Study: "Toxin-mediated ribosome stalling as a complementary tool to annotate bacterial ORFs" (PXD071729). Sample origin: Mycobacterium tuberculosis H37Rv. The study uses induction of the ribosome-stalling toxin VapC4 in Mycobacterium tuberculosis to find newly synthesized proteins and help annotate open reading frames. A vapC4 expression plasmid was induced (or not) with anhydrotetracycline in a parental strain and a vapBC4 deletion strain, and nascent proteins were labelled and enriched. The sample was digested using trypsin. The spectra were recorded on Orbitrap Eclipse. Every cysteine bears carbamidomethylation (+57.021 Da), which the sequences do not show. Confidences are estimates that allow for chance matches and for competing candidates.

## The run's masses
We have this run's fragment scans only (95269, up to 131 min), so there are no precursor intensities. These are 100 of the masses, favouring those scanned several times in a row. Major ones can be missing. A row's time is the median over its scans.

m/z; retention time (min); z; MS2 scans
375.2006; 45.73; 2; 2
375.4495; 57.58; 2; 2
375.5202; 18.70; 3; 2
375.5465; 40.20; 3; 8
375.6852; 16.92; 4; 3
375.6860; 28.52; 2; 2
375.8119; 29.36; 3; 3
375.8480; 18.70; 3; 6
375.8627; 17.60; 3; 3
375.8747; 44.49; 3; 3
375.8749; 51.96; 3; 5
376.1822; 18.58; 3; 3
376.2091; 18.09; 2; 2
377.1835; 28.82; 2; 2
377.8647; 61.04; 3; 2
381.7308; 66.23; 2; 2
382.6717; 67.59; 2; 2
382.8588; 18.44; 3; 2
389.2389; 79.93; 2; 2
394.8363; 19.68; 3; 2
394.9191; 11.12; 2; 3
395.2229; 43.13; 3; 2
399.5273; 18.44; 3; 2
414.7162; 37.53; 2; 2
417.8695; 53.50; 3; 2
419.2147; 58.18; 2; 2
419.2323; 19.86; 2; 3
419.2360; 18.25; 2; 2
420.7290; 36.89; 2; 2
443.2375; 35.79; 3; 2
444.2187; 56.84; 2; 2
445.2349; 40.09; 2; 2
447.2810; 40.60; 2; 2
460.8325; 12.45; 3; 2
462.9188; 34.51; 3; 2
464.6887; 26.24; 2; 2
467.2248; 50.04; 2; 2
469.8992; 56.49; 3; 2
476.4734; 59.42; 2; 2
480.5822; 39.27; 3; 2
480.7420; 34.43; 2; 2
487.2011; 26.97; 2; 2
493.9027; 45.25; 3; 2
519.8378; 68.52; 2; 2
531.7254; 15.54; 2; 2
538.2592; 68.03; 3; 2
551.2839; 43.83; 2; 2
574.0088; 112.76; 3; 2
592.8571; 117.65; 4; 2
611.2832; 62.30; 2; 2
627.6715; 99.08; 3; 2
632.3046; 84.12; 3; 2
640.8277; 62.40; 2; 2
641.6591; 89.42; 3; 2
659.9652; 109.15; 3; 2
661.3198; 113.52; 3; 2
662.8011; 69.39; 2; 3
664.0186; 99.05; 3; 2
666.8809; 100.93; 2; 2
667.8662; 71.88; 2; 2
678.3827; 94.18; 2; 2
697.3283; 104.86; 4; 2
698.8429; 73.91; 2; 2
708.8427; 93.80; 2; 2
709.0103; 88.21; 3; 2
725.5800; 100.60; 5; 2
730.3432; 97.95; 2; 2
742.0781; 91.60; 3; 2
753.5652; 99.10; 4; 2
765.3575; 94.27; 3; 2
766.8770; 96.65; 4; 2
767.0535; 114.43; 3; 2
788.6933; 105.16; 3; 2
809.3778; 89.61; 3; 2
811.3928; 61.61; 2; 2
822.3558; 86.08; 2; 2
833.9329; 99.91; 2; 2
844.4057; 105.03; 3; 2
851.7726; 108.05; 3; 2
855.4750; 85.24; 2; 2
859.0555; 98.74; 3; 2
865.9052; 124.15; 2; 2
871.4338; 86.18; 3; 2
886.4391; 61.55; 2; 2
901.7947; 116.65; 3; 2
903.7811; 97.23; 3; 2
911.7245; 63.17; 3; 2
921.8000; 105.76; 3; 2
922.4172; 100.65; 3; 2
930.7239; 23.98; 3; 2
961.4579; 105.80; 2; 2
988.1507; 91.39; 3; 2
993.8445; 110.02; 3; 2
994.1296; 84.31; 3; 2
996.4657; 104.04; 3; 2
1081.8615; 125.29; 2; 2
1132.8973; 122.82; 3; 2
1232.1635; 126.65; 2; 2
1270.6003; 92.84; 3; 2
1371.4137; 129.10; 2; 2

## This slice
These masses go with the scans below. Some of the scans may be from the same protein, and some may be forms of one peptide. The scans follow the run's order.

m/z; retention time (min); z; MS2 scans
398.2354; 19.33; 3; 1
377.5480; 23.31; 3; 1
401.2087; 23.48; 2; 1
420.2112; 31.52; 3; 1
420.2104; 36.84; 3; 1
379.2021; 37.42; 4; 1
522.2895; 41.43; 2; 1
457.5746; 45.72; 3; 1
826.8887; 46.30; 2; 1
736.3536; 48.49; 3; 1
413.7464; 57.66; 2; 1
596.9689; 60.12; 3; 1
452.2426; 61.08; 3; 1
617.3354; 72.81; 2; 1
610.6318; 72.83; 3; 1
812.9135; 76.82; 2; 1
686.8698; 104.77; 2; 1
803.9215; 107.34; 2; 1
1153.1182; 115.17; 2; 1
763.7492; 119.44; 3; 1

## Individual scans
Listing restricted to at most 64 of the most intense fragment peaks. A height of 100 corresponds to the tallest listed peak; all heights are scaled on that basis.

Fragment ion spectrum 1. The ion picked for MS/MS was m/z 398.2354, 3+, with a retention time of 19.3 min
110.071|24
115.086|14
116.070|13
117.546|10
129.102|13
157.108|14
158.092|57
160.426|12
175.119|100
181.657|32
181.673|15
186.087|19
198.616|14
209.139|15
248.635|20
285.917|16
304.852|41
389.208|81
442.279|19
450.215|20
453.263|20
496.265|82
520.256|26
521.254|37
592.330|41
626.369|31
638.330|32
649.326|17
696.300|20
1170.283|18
Proposed sequence: not identified

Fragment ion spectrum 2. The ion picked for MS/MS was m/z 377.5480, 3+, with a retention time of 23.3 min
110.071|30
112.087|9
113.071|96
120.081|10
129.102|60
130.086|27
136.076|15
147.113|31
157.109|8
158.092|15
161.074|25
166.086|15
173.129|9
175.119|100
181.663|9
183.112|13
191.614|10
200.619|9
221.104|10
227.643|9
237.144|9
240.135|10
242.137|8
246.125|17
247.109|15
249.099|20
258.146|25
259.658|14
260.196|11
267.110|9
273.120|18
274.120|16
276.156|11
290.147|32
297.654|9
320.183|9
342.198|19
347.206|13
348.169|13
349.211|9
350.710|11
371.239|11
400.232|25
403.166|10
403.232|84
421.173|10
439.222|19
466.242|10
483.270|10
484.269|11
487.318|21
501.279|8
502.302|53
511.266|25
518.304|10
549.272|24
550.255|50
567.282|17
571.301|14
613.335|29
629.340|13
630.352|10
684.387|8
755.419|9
Proposed sequence: RKDTQVLDR
Confidence: 99%
Source protein: DNA translocase FtsK (ftsK, P9WNA3)
Fragment assignments: 112.087: immonium R-17, 157.109: y1-18, 158.092: y1-17, 175.119: y1, 191.614: b3-18^2+, 200.619: b3^2+, 242.137: b4-18^2+, 273.120: y2-17, 290.147: y2, 400.232: b3, 403.232: y3, 483.270: b4-18, 501.279: b4, 502.302: y4, 613.335: y5-17, 629.340: b5, 630.352: y5

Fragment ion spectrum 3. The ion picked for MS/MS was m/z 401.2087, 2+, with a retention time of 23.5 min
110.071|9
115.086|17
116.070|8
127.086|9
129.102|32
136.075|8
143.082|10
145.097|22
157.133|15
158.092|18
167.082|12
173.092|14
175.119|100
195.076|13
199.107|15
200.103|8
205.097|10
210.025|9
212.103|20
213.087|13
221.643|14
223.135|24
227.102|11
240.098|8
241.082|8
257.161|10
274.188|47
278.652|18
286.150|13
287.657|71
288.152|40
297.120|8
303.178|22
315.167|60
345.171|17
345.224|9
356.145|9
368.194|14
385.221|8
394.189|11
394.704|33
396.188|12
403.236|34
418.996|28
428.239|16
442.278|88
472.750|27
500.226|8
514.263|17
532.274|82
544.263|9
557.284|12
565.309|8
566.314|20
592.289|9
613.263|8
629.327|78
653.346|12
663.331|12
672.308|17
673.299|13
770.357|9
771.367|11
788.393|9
Proposed sequence: ATPEEVR
Confidence: 85%
Source protein: DNA translocase FtsK (ftsK, P9WNA3)
Fragment assignments: 145.097: a2, 158.092: y1-17, 173.092: b2, 175.119: y1, 257.161: y2-17, 274.188: y2, 315.167: y5^2+, 356.145: PEE internal, 385.221: y3-18, 514.263: y4-18, 532.274: y4, 629.327: y5

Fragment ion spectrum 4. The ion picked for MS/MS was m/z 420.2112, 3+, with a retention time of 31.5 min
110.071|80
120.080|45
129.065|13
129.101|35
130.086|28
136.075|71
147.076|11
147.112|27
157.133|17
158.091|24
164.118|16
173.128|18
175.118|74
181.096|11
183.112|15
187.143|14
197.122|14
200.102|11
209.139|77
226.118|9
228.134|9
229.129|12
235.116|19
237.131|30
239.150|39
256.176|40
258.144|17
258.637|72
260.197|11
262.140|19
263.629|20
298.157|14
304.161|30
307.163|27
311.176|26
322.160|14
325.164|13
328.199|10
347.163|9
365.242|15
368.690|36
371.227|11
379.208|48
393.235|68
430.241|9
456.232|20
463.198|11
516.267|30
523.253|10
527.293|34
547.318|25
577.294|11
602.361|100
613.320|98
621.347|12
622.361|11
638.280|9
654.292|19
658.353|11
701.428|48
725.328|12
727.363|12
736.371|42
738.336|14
Proposed sequence: VRHIDDFNDK
Confidence: 99%
Source protein: DNA translocase FtsK (ftsK, P9WNA3)
Fragment assignments: 110.071: immonium H, 120.080: b2-17^2+, 129.101: y1-18, 130.086: y1-17, 147.112: y1, 197.122: b3^2+, 239.150: b2-17, 256.176: b2, 262.140: y2, 311.176: b5^2+, 365.242: a3, 368.690: b6^2+, 393.235: b3, 523.253: y4, 621.347: b5, 638.280: y5, 736.371: b6
Probable co-eluting peptide: INPHGFR, 2+, precursor 420.73. Ions: 175.118: y1, 228.134: b2, 379.208: y3, 516.267: y4, 613.320: y5, 727.363: y6

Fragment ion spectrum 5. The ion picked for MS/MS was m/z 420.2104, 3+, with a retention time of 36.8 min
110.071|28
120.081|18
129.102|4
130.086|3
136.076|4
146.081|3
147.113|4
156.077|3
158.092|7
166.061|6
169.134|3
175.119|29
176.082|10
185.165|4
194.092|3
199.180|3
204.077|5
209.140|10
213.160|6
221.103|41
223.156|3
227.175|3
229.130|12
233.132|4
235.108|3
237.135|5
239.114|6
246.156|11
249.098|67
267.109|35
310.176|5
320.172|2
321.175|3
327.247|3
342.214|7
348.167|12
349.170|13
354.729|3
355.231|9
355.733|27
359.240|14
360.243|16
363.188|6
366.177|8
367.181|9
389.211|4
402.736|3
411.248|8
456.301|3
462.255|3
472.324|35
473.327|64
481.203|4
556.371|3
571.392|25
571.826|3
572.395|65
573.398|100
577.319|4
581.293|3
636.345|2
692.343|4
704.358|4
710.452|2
Proposed sequence: HIDDFNDKVR
Confidence: 85%
Source protein: DNA translocase FtsK (ftsK, P9WNA3)
Fragment assignments: 110.071: immonium H, 120.081: immonium F, 158.092: y1-17, 175.119: y1, 223.156: a2, 348.167: b3-18, 366.177: b3, 481.203: b4

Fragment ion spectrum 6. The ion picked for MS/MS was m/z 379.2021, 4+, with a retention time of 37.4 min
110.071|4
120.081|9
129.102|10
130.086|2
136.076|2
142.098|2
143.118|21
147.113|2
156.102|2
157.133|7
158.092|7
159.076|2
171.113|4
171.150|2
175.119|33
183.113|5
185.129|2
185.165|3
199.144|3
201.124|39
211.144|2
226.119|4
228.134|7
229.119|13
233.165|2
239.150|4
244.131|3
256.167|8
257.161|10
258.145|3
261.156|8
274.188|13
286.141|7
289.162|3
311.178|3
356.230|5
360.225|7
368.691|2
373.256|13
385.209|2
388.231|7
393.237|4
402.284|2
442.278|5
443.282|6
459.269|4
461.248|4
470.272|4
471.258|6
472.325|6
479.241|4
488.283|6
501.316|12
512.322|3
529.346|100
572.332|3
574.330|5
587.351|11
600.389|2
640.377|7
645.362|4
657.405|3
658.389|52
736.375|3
Relative to scan 4, this peptide measures about 255.17 Da heavier. The peaks in common include that scan's b3, b5^2+, b6 and b6^2+. Shifted by that mass: that scan's y1 to 402.284 (y3 here).
Proposed sequence: VRHIDDFNDKVR
Confidence: 99%
Source protein: DNA translocase FtsK (ftsK, P9WNA3)
Fragment assignments: 110.071: immonium H, 120.081: b2-17^2+, 158.092: y1-17, 175.119: y1, 239.150: b2-17, 257.161: y2-17, 274.188: y2, 311.178: b5^2+, 368.691: b6^2+, 393.237: b3, 402.284: y3, 736.375: b6

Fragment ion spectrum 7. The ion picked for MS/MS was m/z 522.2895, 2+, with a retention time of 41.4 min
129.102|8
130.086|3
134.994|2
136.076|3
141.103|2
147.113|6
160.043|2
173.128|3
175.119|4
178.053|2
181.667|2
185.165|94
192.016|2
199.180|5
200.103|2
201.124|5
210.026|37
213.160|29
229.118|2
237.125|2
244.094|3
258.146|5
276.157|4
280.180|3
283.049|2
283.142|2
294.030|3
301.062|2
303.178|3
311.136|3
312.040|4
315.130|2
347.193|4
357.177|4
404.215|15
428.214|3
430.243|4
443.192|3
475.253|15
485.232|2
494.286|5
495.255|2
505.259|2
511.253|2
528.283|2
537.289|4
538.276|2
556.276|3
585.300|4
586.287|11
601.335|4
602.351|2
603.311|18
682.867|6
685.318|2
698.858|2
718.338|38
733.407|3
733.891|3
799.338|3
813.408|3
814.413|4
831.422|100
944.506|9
Proposed sequence: VILDQAGAEK
Confidence: 99%
Source protein: DNA translocase FtsK (ftsK, P9WNA3)
Fragment assignments: 129.102: y1-18, 130.086: y1-17, 147.113: y1, 185.165: a2, 200.103: QA internal, 201.124: LD-28 internal, 213.160: b2, 229.118: LD internal, 244.094: DQ internal, 258.146: y2-18, 276.157: y2, 315.130: DQA internal, 347.193: y3, 357.177: LDQ internal, 404.215: y4, 428.214: LDQA internal, 475.253: y5, 585.300: y6-18, 586.287: y6-17, 603.311: y6, 718.338: y7, 813.408: y8-18, 831.422: y8, 944.506: y9

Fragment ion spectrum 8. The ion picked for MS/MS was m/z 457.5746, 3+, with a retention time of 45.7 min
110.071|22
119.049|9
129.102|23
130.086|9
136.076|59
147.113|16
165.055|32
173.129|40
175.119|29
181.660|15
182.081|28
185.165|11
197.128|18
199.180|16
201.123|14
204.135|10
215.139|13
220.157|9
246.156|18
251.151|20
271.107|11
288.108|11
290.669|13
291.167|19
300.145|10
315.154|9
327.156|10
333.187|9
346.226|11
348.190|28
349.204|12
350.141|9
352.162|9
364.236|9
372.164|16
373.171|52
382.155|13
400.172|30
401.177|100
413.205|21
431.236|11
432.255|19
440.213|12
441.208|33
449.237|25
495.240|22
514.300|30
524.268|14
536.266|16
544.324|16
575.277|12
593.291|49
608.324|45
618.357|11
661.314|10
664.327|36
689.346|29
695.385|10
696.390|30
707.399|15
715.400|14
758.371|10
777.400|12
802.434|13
Proposed sequence: M(+15.99)PHLLVAGSTGSGK
Confidence: 99%
Source protein: DNA translocase FtsK (ftsK, P9WNA3)
Fragment assignments: 110.071: immonium H, 129.102: y1-18, 130.086: y1-17, 147.113: y1, 204.135: y2, 291.167: y3, 348.190: y4, 364.236: HLL internal, 382.155: b3, 449.237: y5, 495.240: b4, 536.266: y6, 544.324: b5-64, 575.277: y7-18, 593.291: y7, 608.324: b5, 664.327: y8, 707.399: b6

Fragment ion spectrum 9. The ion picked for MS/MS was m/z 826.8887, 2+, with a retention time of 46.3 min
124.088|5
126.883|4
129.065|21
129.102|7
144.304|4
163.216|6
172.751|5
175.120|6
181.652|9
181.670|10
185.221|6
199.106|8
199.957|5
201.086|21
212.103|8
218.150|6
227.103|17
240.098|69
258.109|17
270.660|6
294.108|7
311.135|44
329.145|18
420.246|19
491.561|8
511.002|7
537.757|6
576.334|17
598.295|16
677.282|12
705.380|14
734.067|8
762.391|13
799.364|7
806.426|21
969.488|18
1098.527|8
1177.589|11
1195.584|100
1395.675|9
Proposed sequence: EQAEPEYTEGVTTAK
Confidence: 99%
Source protein: DNA translocase FtsK (ftsK, P9WNA3)
Fragment assignments: 129.102: y1-18, 199.106: EP-28 internal, 201.086: AE internal, 218.150: y2, 227.103: EP internal, 240.098: b2-18, 258.109: b2, 311.135: b3-18, 329.145: b3, 420.246: y4, 576.334: y6, 598.295: y11^2+, 677.282: PEYTEG internal, 705.380: y7, 806.426: y8, 969.488: y9, 1098.527: y10, 1177.589: y11-18, 1195.584: y11, 1395.675: y13

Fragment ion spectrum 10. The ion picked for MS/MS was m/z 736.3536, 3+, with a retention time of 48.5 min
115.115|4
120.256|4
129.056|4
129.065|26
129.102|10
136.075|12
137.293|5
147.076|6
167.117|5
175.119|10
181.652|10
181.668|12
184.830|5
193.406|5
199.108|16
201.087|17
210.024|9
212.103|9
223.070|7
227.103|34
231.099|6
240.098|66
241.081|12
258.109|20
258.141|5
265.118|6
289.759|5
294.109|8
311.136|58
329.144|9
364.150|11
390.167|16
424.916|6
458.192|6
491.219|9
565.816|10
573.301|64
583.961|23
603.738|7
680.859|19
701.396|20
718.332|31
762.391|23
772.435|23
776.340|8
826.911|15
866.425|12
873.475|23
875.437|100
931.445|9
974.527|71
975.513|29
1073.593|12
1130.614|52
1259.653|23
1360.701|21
Compared with scan 9, this peptide measures about 554.28 Da heavier. Shared peaks include scan 9's b2 and b3. Shifted by that mass: scan 9's y2 to 772.435 (y7 here), y4 to 974.527 (y9 here), y6 to 1130.614 (y11 here), y7 to 1259.653 (y12 here), y8 to 1360.701 (y13 here).
Proposed sequence: EQAEPEYTEGVTTAKPTAER
Confidence: 99%
Source protein: DNA translocase FtsK (ftsK, P9WNA3)
Fragment assignments: 136.075: immonium Y, 175.119: y1, 199.108: PT internal, 201.087: AE internal, 227.103: EP internal, 231.099: TE internal, 240.098: b2-18, 241.081: b2-17, 258.109: b2, 265.118: YT internal, 311.136: b3-18, 329.144: b3, 390.167: PEY internal, 458.192: b4, 565.816: y11^2+, 573.301: y5, 680.859: y13^2+, 701.396: y6, 762.391: y14^2+, 772.435: y7, 826.911: y15^2+, 866.425: y16-18^2+, 873.475: y8, 875.437: y16^2+, 931.445: y17-17^2+, 974.527: y9, 1073.593: y10, 1130.614: y11, 1259.653: y12, 1360.701: y13

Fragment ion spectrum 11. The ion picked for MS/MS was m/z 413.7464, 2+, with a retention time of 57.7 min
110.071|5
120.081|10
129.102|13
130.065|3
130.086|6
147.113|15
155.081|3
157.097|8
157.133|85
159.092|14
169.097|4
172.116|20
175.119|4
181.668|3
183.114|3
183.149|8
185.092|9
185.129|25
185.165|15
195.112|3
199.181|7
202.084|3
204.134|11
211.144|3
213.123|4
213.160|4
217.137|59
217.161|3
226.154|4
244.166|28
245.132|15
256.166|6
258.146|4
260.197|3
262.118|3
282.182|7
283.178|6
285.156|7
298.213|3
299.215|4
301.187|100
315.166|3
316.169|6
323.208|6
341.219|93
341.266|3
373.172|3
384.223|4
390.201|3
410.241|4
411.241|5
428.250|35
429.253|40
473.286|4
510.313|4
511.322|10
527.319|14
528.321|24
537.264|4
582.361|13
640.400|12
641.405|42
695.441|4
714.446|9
Proposed sequence: MLAPIPGK
Confidence: 99%
Source protein: DNA translocase FtsK (ftsK, P9WNA3)
Fragment assignments: 129.102: y1-18, 130.086: y1-17, 147.113: y1, 204.134: y2, 217.137: a2, 245.132: b2, 256.166: y5^2+, 282.182: LAP internal, 283.178: y3-18, 301.187: y3, 316.169: b3, 511.322: y5, 582.361: y6, 695.441: y7
Probable co-eluting peptide: ALIVSPPK, 2+, precursor 412.77. Ions: 185.129: b2, 244.166: y2, 298.213: b3, 341.219: y3, 428.250: y4, 527.319: y5, 640.400: y6

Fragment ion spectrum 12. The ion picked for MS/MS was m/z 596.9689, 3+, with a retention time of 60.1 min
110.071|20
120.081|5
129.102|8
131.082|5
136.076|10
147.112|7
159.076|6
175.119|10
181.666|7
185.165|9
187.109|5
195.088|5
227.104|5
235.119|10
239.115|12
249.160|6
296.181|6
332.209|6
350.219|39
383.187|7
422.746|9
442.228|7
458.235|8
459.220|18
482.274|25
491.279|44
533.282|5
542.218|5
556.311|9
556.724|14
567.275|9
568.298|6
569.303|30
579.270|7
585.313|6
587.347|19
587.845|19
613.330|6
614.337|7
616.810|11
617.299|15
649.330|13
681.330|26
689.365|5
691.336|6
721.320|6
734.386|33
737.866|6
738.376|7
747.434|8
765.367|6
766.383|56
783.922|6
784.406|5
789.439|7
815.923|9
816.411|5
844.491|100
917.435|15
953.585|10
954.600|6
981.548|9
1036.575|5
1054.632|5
Proposed sequence: SAVGIEVPNTDREM(+15.99)VR
Confidence: 90%
Source protein: DNA translocase FtsK (ftsK, P9WNA3)
Fragment assignments: 131.082: a2, 159.076: b2, 175.119: y1, 567.275: y9^2+, 616.810: y10^2+, 649.330: y11-64^2+, 681.330: y11^2+, 734.386: y13-64^2+, 737.866: y12^2+, 766.383: y13^2+, 783.922: y14-64^2+, 815.923: y14^2+
Probable co-eluting peptide: IVHPTLGISTR, 2+, precursor 597.35. Ions: 350.219: b3, 747.434: y7, 844.491: y8, 981.548: y9

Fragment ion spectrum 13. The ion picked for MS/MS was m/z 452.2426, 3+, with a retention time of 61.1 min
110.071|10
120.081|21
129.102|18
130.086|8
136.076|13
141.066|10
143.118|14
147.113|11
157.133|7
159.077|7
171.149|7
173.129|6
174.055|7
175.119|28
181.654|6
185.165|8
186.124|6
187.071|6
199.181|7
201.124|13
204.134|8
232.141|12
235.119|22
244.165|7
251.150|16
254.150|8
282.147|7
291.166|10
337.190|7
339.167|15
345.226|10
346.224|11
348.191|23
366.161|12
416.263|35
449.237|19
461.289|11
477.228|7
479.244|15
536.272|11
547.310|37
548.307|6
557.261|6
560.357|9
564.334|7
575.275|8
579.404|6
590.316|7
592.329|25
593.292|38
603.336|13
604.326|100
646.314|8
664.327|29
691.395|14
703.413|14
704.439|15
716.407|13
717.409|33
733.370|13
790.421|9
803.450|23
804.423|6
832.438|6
Compared with scan 8, the neutral mass is about 16.00 Da lighter. Recurring here: scan 8's y1, y2, y3, y4, y5, y6, y7 and y8. Shifted by that mass: that scan's b3 to 366.161, b4 to 479.244, b5 to 592.329, b6 to 691.395.
Proposed sequence: MPHLLVAGSTGSGK
Confidence: 99%
Source protein: DNA translocase FtsK (ftsK, P9WNA3)
Fragment assignments: 110.071: immonium H, 129.102: y1-18, 130.086: y1-17, 147.113: y1, 186.124: y2-18, 204.134: y2, 291.166: y3, 348.191: y4, 366.161: b3, 449.237: y5, 461.289: PHLL internal, 479.244: b4, 536.272: y6, 560.357: PHLLV internal, 564.334: a5, 575.275: y7-18, 592.329: b5, 593.292: y7, 603.336: y13-18^2+, 646.314: y8-18, 664.327: y8, 691.395: b6

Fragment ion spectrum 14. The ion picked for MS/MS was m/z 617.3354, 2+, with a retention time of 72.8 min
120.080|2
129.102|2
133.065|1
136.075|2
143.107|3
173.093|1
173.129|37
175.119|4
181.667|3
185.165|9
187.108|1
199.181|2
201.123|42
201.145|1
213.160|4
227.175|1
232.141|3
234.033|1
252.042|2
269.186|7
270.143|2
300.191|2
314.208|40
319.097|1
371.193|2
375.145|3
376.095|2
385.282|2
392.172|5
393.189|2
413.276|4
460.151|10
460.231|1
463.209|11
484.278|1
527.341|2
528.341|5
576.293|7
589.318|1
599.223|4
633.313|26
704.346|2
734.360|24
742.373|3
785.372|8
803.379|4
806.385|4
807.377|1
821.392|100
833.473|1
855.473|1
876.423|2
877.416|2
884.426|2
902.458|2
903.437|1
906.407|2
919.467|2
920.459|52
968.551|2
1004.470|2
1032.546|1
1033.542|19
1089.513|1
Proposed sequence: SLLVSTGLACGR
Confidence: 99%
Source protein: DNA translocase FtsK (ftsK, P9WNA3)
Fragment assignments: 173.129: a2, 175.119: y1, 185.165: LV-28 internal, 187.108: VS internal, 199.181: LL-28 internal, 201.123: b2, 213.160: LV internal, 227.175: LL internal, 232.141: y2, 300.191: LVS internal, 314.208: b3, 375.145: y3-17, 385.282: a4, 392.172: y3, 413.276: b4, 463.209: y4, 576.293: y5, 633.313: y6, 734.360: y7, 803.379: y8-18, 821.392: y8, 902.458: y9-18, 903.437: y9-17, 920.459: y9, 1033.542: y10

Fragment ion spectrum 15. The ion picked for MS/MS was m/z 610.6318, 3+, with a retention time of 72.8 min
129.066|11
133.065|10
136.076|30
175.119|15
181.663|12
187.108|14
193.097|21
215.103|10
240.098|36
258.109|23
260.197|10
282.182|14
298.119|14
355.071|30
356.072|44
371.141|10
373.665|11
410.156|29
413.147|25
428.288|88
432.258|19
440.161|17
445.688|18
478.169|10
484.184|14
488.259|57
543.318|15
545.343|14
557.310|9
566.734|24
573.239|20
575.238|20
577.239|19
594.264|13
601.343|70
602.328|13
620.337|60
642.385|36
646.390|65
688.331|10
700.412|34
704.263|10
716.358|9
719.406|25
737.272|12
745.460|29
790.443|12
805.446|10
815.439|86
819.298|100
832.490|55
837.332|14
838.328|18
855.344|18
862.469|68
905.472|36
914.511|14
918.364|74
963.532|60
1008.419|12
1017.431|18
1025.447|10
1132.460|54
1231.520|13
Proposed sequence: QDNHVCTLGYVDPALK
Confidence: 99%
Source protein: Uncharacterized protein Rv1815 (Rv1815, P9WLR9) (or a close relative)
Fragment assignments: 136.076: immonium Y, 260.197: y2, 282.182: PAL internal, 428.288: y4, 478.169: b4-17, 543.318: y5, 577.239: b5-17, 594.264: b5, 642.385: y6, 737.272: b6-17, 805.446: y7, 837.332: b7-18, 855.344: b7, 862.469: y8, 1008.419: b9-17, 1025.447: b9
Probable co-eluting peptide: CEREEDVVDVINQAR, 3+, precursor 611.29. Ions: 175.119: y1, 488.259: y4, 601.343: y5, 700.412: y6, 704.263: b5, 815.439: y7, 819.298: b6, 914.511: y8, 918.364: b7, 1017.431: b8, 1132.460: b9

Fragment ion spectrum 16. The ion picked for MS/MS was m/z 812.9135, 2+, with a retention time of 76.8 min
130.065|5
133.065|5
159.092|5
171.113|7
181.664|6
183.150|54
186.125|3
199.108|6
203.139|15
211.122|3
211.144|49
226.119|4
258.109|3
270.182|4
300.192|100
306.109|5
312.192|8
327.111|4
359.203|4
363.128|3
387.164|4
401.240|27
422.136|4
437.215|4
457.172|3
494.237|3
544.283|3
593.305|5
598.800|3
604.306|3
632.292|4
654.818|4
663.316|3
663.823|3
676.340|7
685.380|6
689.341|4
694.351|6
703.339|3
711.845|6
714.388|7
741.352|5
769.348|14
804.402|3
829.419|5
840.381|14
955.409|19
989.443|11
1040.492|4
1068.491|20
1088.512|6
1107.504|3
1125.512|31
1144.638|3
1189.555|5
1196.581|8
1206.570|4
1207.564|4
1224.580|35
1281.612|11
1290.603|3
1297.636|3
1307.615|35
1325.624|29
Proposed sequence: STSEQVHADLGVTPLA
Confidence: 99%
Source protein: Uncharacterized protein Rv1815 (Rv1815, P9WLR9) (or a close relative)
Fragment assignments: 171.113: LG internal, 183.150: PL-28 internal, 199.108: TP internal, 203.139: y2, 211.144: PL internal, 258.109: b3-18, 270.182: LGV internal, 300.192: y3, 312.192: TPL internal, 401.240: y4, 437.215: HADL internal, 494.237: EQVH internal, 632.292: b6, 654.818: b13-17^2+, 663.316: b13^2+, 663.823: b13^2+ M+1, 703.339: b14-17^2+, 711.845: b14^2+, 741.352: a7, 769.348: b7, 804.402: prec-17^2+, 840.381: b8, 955.409: b9, 1040.492: a10, 1068.491: b10, 1107.504: b11-18, 1125.512: b11, 1196.581: a12, 1206.570: b12-18, 1207.564: b12-17, 1224.580: b12, 1297.636: a13, 1307.615: b13-18, 1325.624: b13

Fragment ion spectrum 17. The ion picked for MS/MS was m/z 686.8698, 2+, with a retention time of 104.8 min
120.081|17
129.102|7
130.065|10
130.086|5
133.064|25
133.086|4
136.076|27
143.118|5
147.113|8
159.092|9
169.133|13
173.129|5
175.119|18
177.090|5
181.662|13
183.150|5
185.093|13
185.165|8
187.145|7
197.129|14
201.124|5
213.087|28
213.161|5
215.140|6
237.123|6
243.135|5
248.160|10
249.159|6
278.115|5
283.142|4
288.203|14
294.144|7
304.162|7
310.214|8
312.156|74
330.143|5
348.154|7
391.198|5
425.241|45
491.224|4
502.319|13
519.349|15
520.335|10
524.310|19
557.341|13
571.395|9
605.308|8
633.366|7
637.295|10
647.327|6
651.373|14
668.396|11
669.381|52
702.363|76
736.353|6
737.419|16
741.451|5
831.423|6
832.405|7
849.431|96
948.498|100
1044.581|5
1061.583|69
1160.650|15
Proposed sequence: DPVLVFPGMEIR
Confidence: 99%
Source protein: Uncharacterized protein Rv1815 (Rv1815, P9WLR9) (or a close relative)
Fragment assignments: 120.081: immonium F, 169.133: PV-28 internal, 175.119: y1, 185.093: a2, 185.165: VL-28 internal, 197.129: PV internal, 213.087: b2, 213.161: VL internal, 215.140: EI-28 internal, 243.135: EI internal, 288.203: y2, 294.144: b3-18, 310.214: PVL internal, 312.156: b3, 425.241: b4, 524.310: b5, 605.308: y5, 702.363: y6, 831.423: y7-18, 832.405: y7-17, 849.431: y7, 948.498: y8, 1061.583: y9, 1160.650: y10

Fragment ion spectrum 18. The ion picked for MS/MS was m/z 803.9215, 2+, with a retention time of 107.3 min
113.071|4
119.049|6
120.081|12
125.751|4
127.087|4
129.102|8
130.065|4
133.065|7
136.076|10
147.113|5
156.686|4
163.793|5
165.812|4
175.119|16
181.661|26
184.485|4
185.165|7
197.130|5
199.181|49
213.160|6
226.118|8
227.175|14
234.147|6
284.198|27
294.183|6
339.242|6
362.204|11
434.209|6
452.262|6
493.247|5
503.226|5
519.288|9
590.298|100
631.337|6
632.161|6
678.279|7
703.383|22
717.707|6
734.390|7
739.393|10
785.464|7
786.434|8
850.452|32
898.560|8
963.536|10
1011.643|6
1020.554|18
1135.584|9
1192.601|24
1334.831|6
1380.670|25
Proposed sequence: LIGMGDGLFLPMGASK
Confidence: 99%
Source protein: DNA translocase FtsK (ftsK, P9WNA3)
Fragment assignments: 120.081: immonium F, 129.102: y1-18, 147.113: y1, 199.181: a2, 227.175: b2, 234.147: y2, 284.198: b3, 362.204: y4, 493.247: y5, 590.298: y6, 703.383: y7, 850.452: y8, 963.536: y9, 1020.554: y10, 1135.584: y11, 1192.601: y12, 1380.670: y14

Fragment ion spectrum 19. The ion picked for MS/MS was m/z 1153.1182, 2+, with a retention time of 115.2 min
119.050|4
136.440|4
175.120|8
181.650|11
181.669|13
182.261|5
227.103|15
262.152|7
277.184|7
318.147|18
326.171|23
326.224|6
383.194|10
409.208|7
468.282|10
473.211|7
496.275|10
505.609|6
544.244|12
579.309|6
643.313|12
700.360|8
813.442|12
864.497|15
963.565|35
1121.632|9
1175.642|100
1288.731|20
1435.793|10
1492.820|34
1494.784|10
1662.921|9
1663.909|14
Proposed sequence: VAM(+15.99)PEVGIGFIPDVGGVYLLSR
Confidence: 99%
Source protein: 3-hydroxyisobutyryl-CoA hydrolase (echA9, O53419)
Fragment assignments: 175.120: y1, 227.103: PE internal, 262.152: y2, 318.147: b3, 326.171: PEV internal, 383.194: PEVG internal, 496.275: PEVGI internal, 544.244: b5, 643.313: b6, 864.497: y8, 963.565: y9, 1175.642: y11, 1288.731: y12, 1435.793: y13, 1492.820: y14, 1662.921: y16

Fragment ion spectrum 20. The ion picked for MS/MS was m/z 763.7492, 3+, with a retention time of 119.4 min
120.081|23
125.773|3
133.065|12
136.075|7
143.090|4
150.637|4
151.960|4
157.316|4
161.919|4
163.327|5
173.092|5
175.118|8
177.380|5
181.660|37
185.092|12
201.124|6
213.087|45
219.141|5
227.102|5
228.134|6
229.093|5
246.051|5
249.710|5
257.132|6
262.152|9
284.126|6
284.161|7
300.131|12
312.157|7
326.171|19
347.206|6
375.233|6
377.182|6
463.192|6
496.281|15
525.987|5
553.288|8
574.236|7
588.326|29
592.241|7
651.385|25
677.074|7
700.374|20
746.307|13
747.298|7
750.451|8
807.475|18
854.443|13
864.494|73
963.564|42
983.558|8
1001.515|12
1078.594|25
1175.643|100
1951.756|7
Against scan 19, this peptide measures about 16.00 Da lighter. The peaks in common include scan 19's y1, y2, y8, y9 and y11.
Proposed sequence: VAMPEVGIGFIPDVGGVYLLSR
Confidence: 99%
Source protein: 3-hydroxyisobutyryl-CoA hydrolase (echA9, O53419)
Fragment assignments: 120.081: immonium F, 136.075: immonium Y, 175.118: y1, 185.092: PD-28 internal, 201.124: LS internal, 213.087: PD internal, 227.102: PE internal, 228.134: GIG internal, 262.152: y2, 312.157: PDV internal, 326.171: PEV internal, 375.233: y3, 377.182: GGVY internal, 496.281: PEVGI internal, 588.326: y11^2+, 651.385: y5, 750.451: y6, 807.475: y7, 854.443: b9, 864.494: y8, 963.564: y9, 1001.515: b10, 1078.594: y10, 1175.643: y11

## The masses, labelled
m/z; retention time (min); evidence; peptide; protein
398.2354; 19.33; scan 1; unassigned; -
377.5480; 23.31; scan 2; RKDTQVLDR; ftsK
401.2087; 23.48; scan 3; ATPEEVR; ftsK
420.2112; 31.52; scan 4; VRHIDDFNDK; ftsK
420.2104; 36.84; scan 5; HIDDFNDKVR; ftsK
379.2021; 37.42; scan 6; VRHIDDFNDKVR; ftsK
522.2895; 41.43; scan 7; VILDQAGAEK; ftsK
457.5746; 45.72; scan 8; M(+15.99)PHLLVAGSTGSGK; ftsK
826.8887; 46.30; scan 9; EQAEPEYTEGVTTAK; ftsK
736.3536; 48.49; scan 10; EQAEPEYTEGVTTAKPTAER; ftsK
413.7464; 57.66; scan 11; MLAPIPGK; ftsK
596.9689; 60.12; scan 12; SAVGIEVPNTDREM(+15.99)VR; ftsK
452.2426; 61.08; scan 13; MPHLLVAGSTGSGK; ftsK
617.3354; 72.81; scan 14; SLLVSTGLACGR; ftsK
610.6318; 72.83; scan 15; QDNHVCTLGYVDPALK; Rv1815 (or a close relative)
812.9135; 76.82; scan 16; STSEQVHADLGVTPLA; Rv1815 (or a close relative)
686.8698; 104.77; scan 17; DPVLVFPGMEIR; Rv1815 (or a close relative)
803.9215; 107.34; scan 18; LIGMGDGLFLPMGASK; ftsK
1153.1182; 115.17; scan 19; VAM(+15.99)PEVGIGFIPDVGGVYLLSR; echA9
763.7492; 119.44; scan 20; VAMPEVGIGFIPDVGGVYLLSR; echA9

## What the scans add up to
- Scans 2, 3, 4, 5, 6, 7, 8, 9, 10, 11, 12, 13, 14 and 18: 13 peptides of DNA translocase FtsK (ftsK, P9WNA3). These scans cover residues 52-63, 328-336, 426-449, 486-499, 514-520, 574-585, 677-702 and 725-744 of its 831 residues.
- Scans 15, 16 and 17: 3 peptides of Uncharacterized protein Rv1815 (Rv1815, P9WLR9). These scans cover residues 28-55 and 206-221 of its 221 residues. Each could also come from a close relative.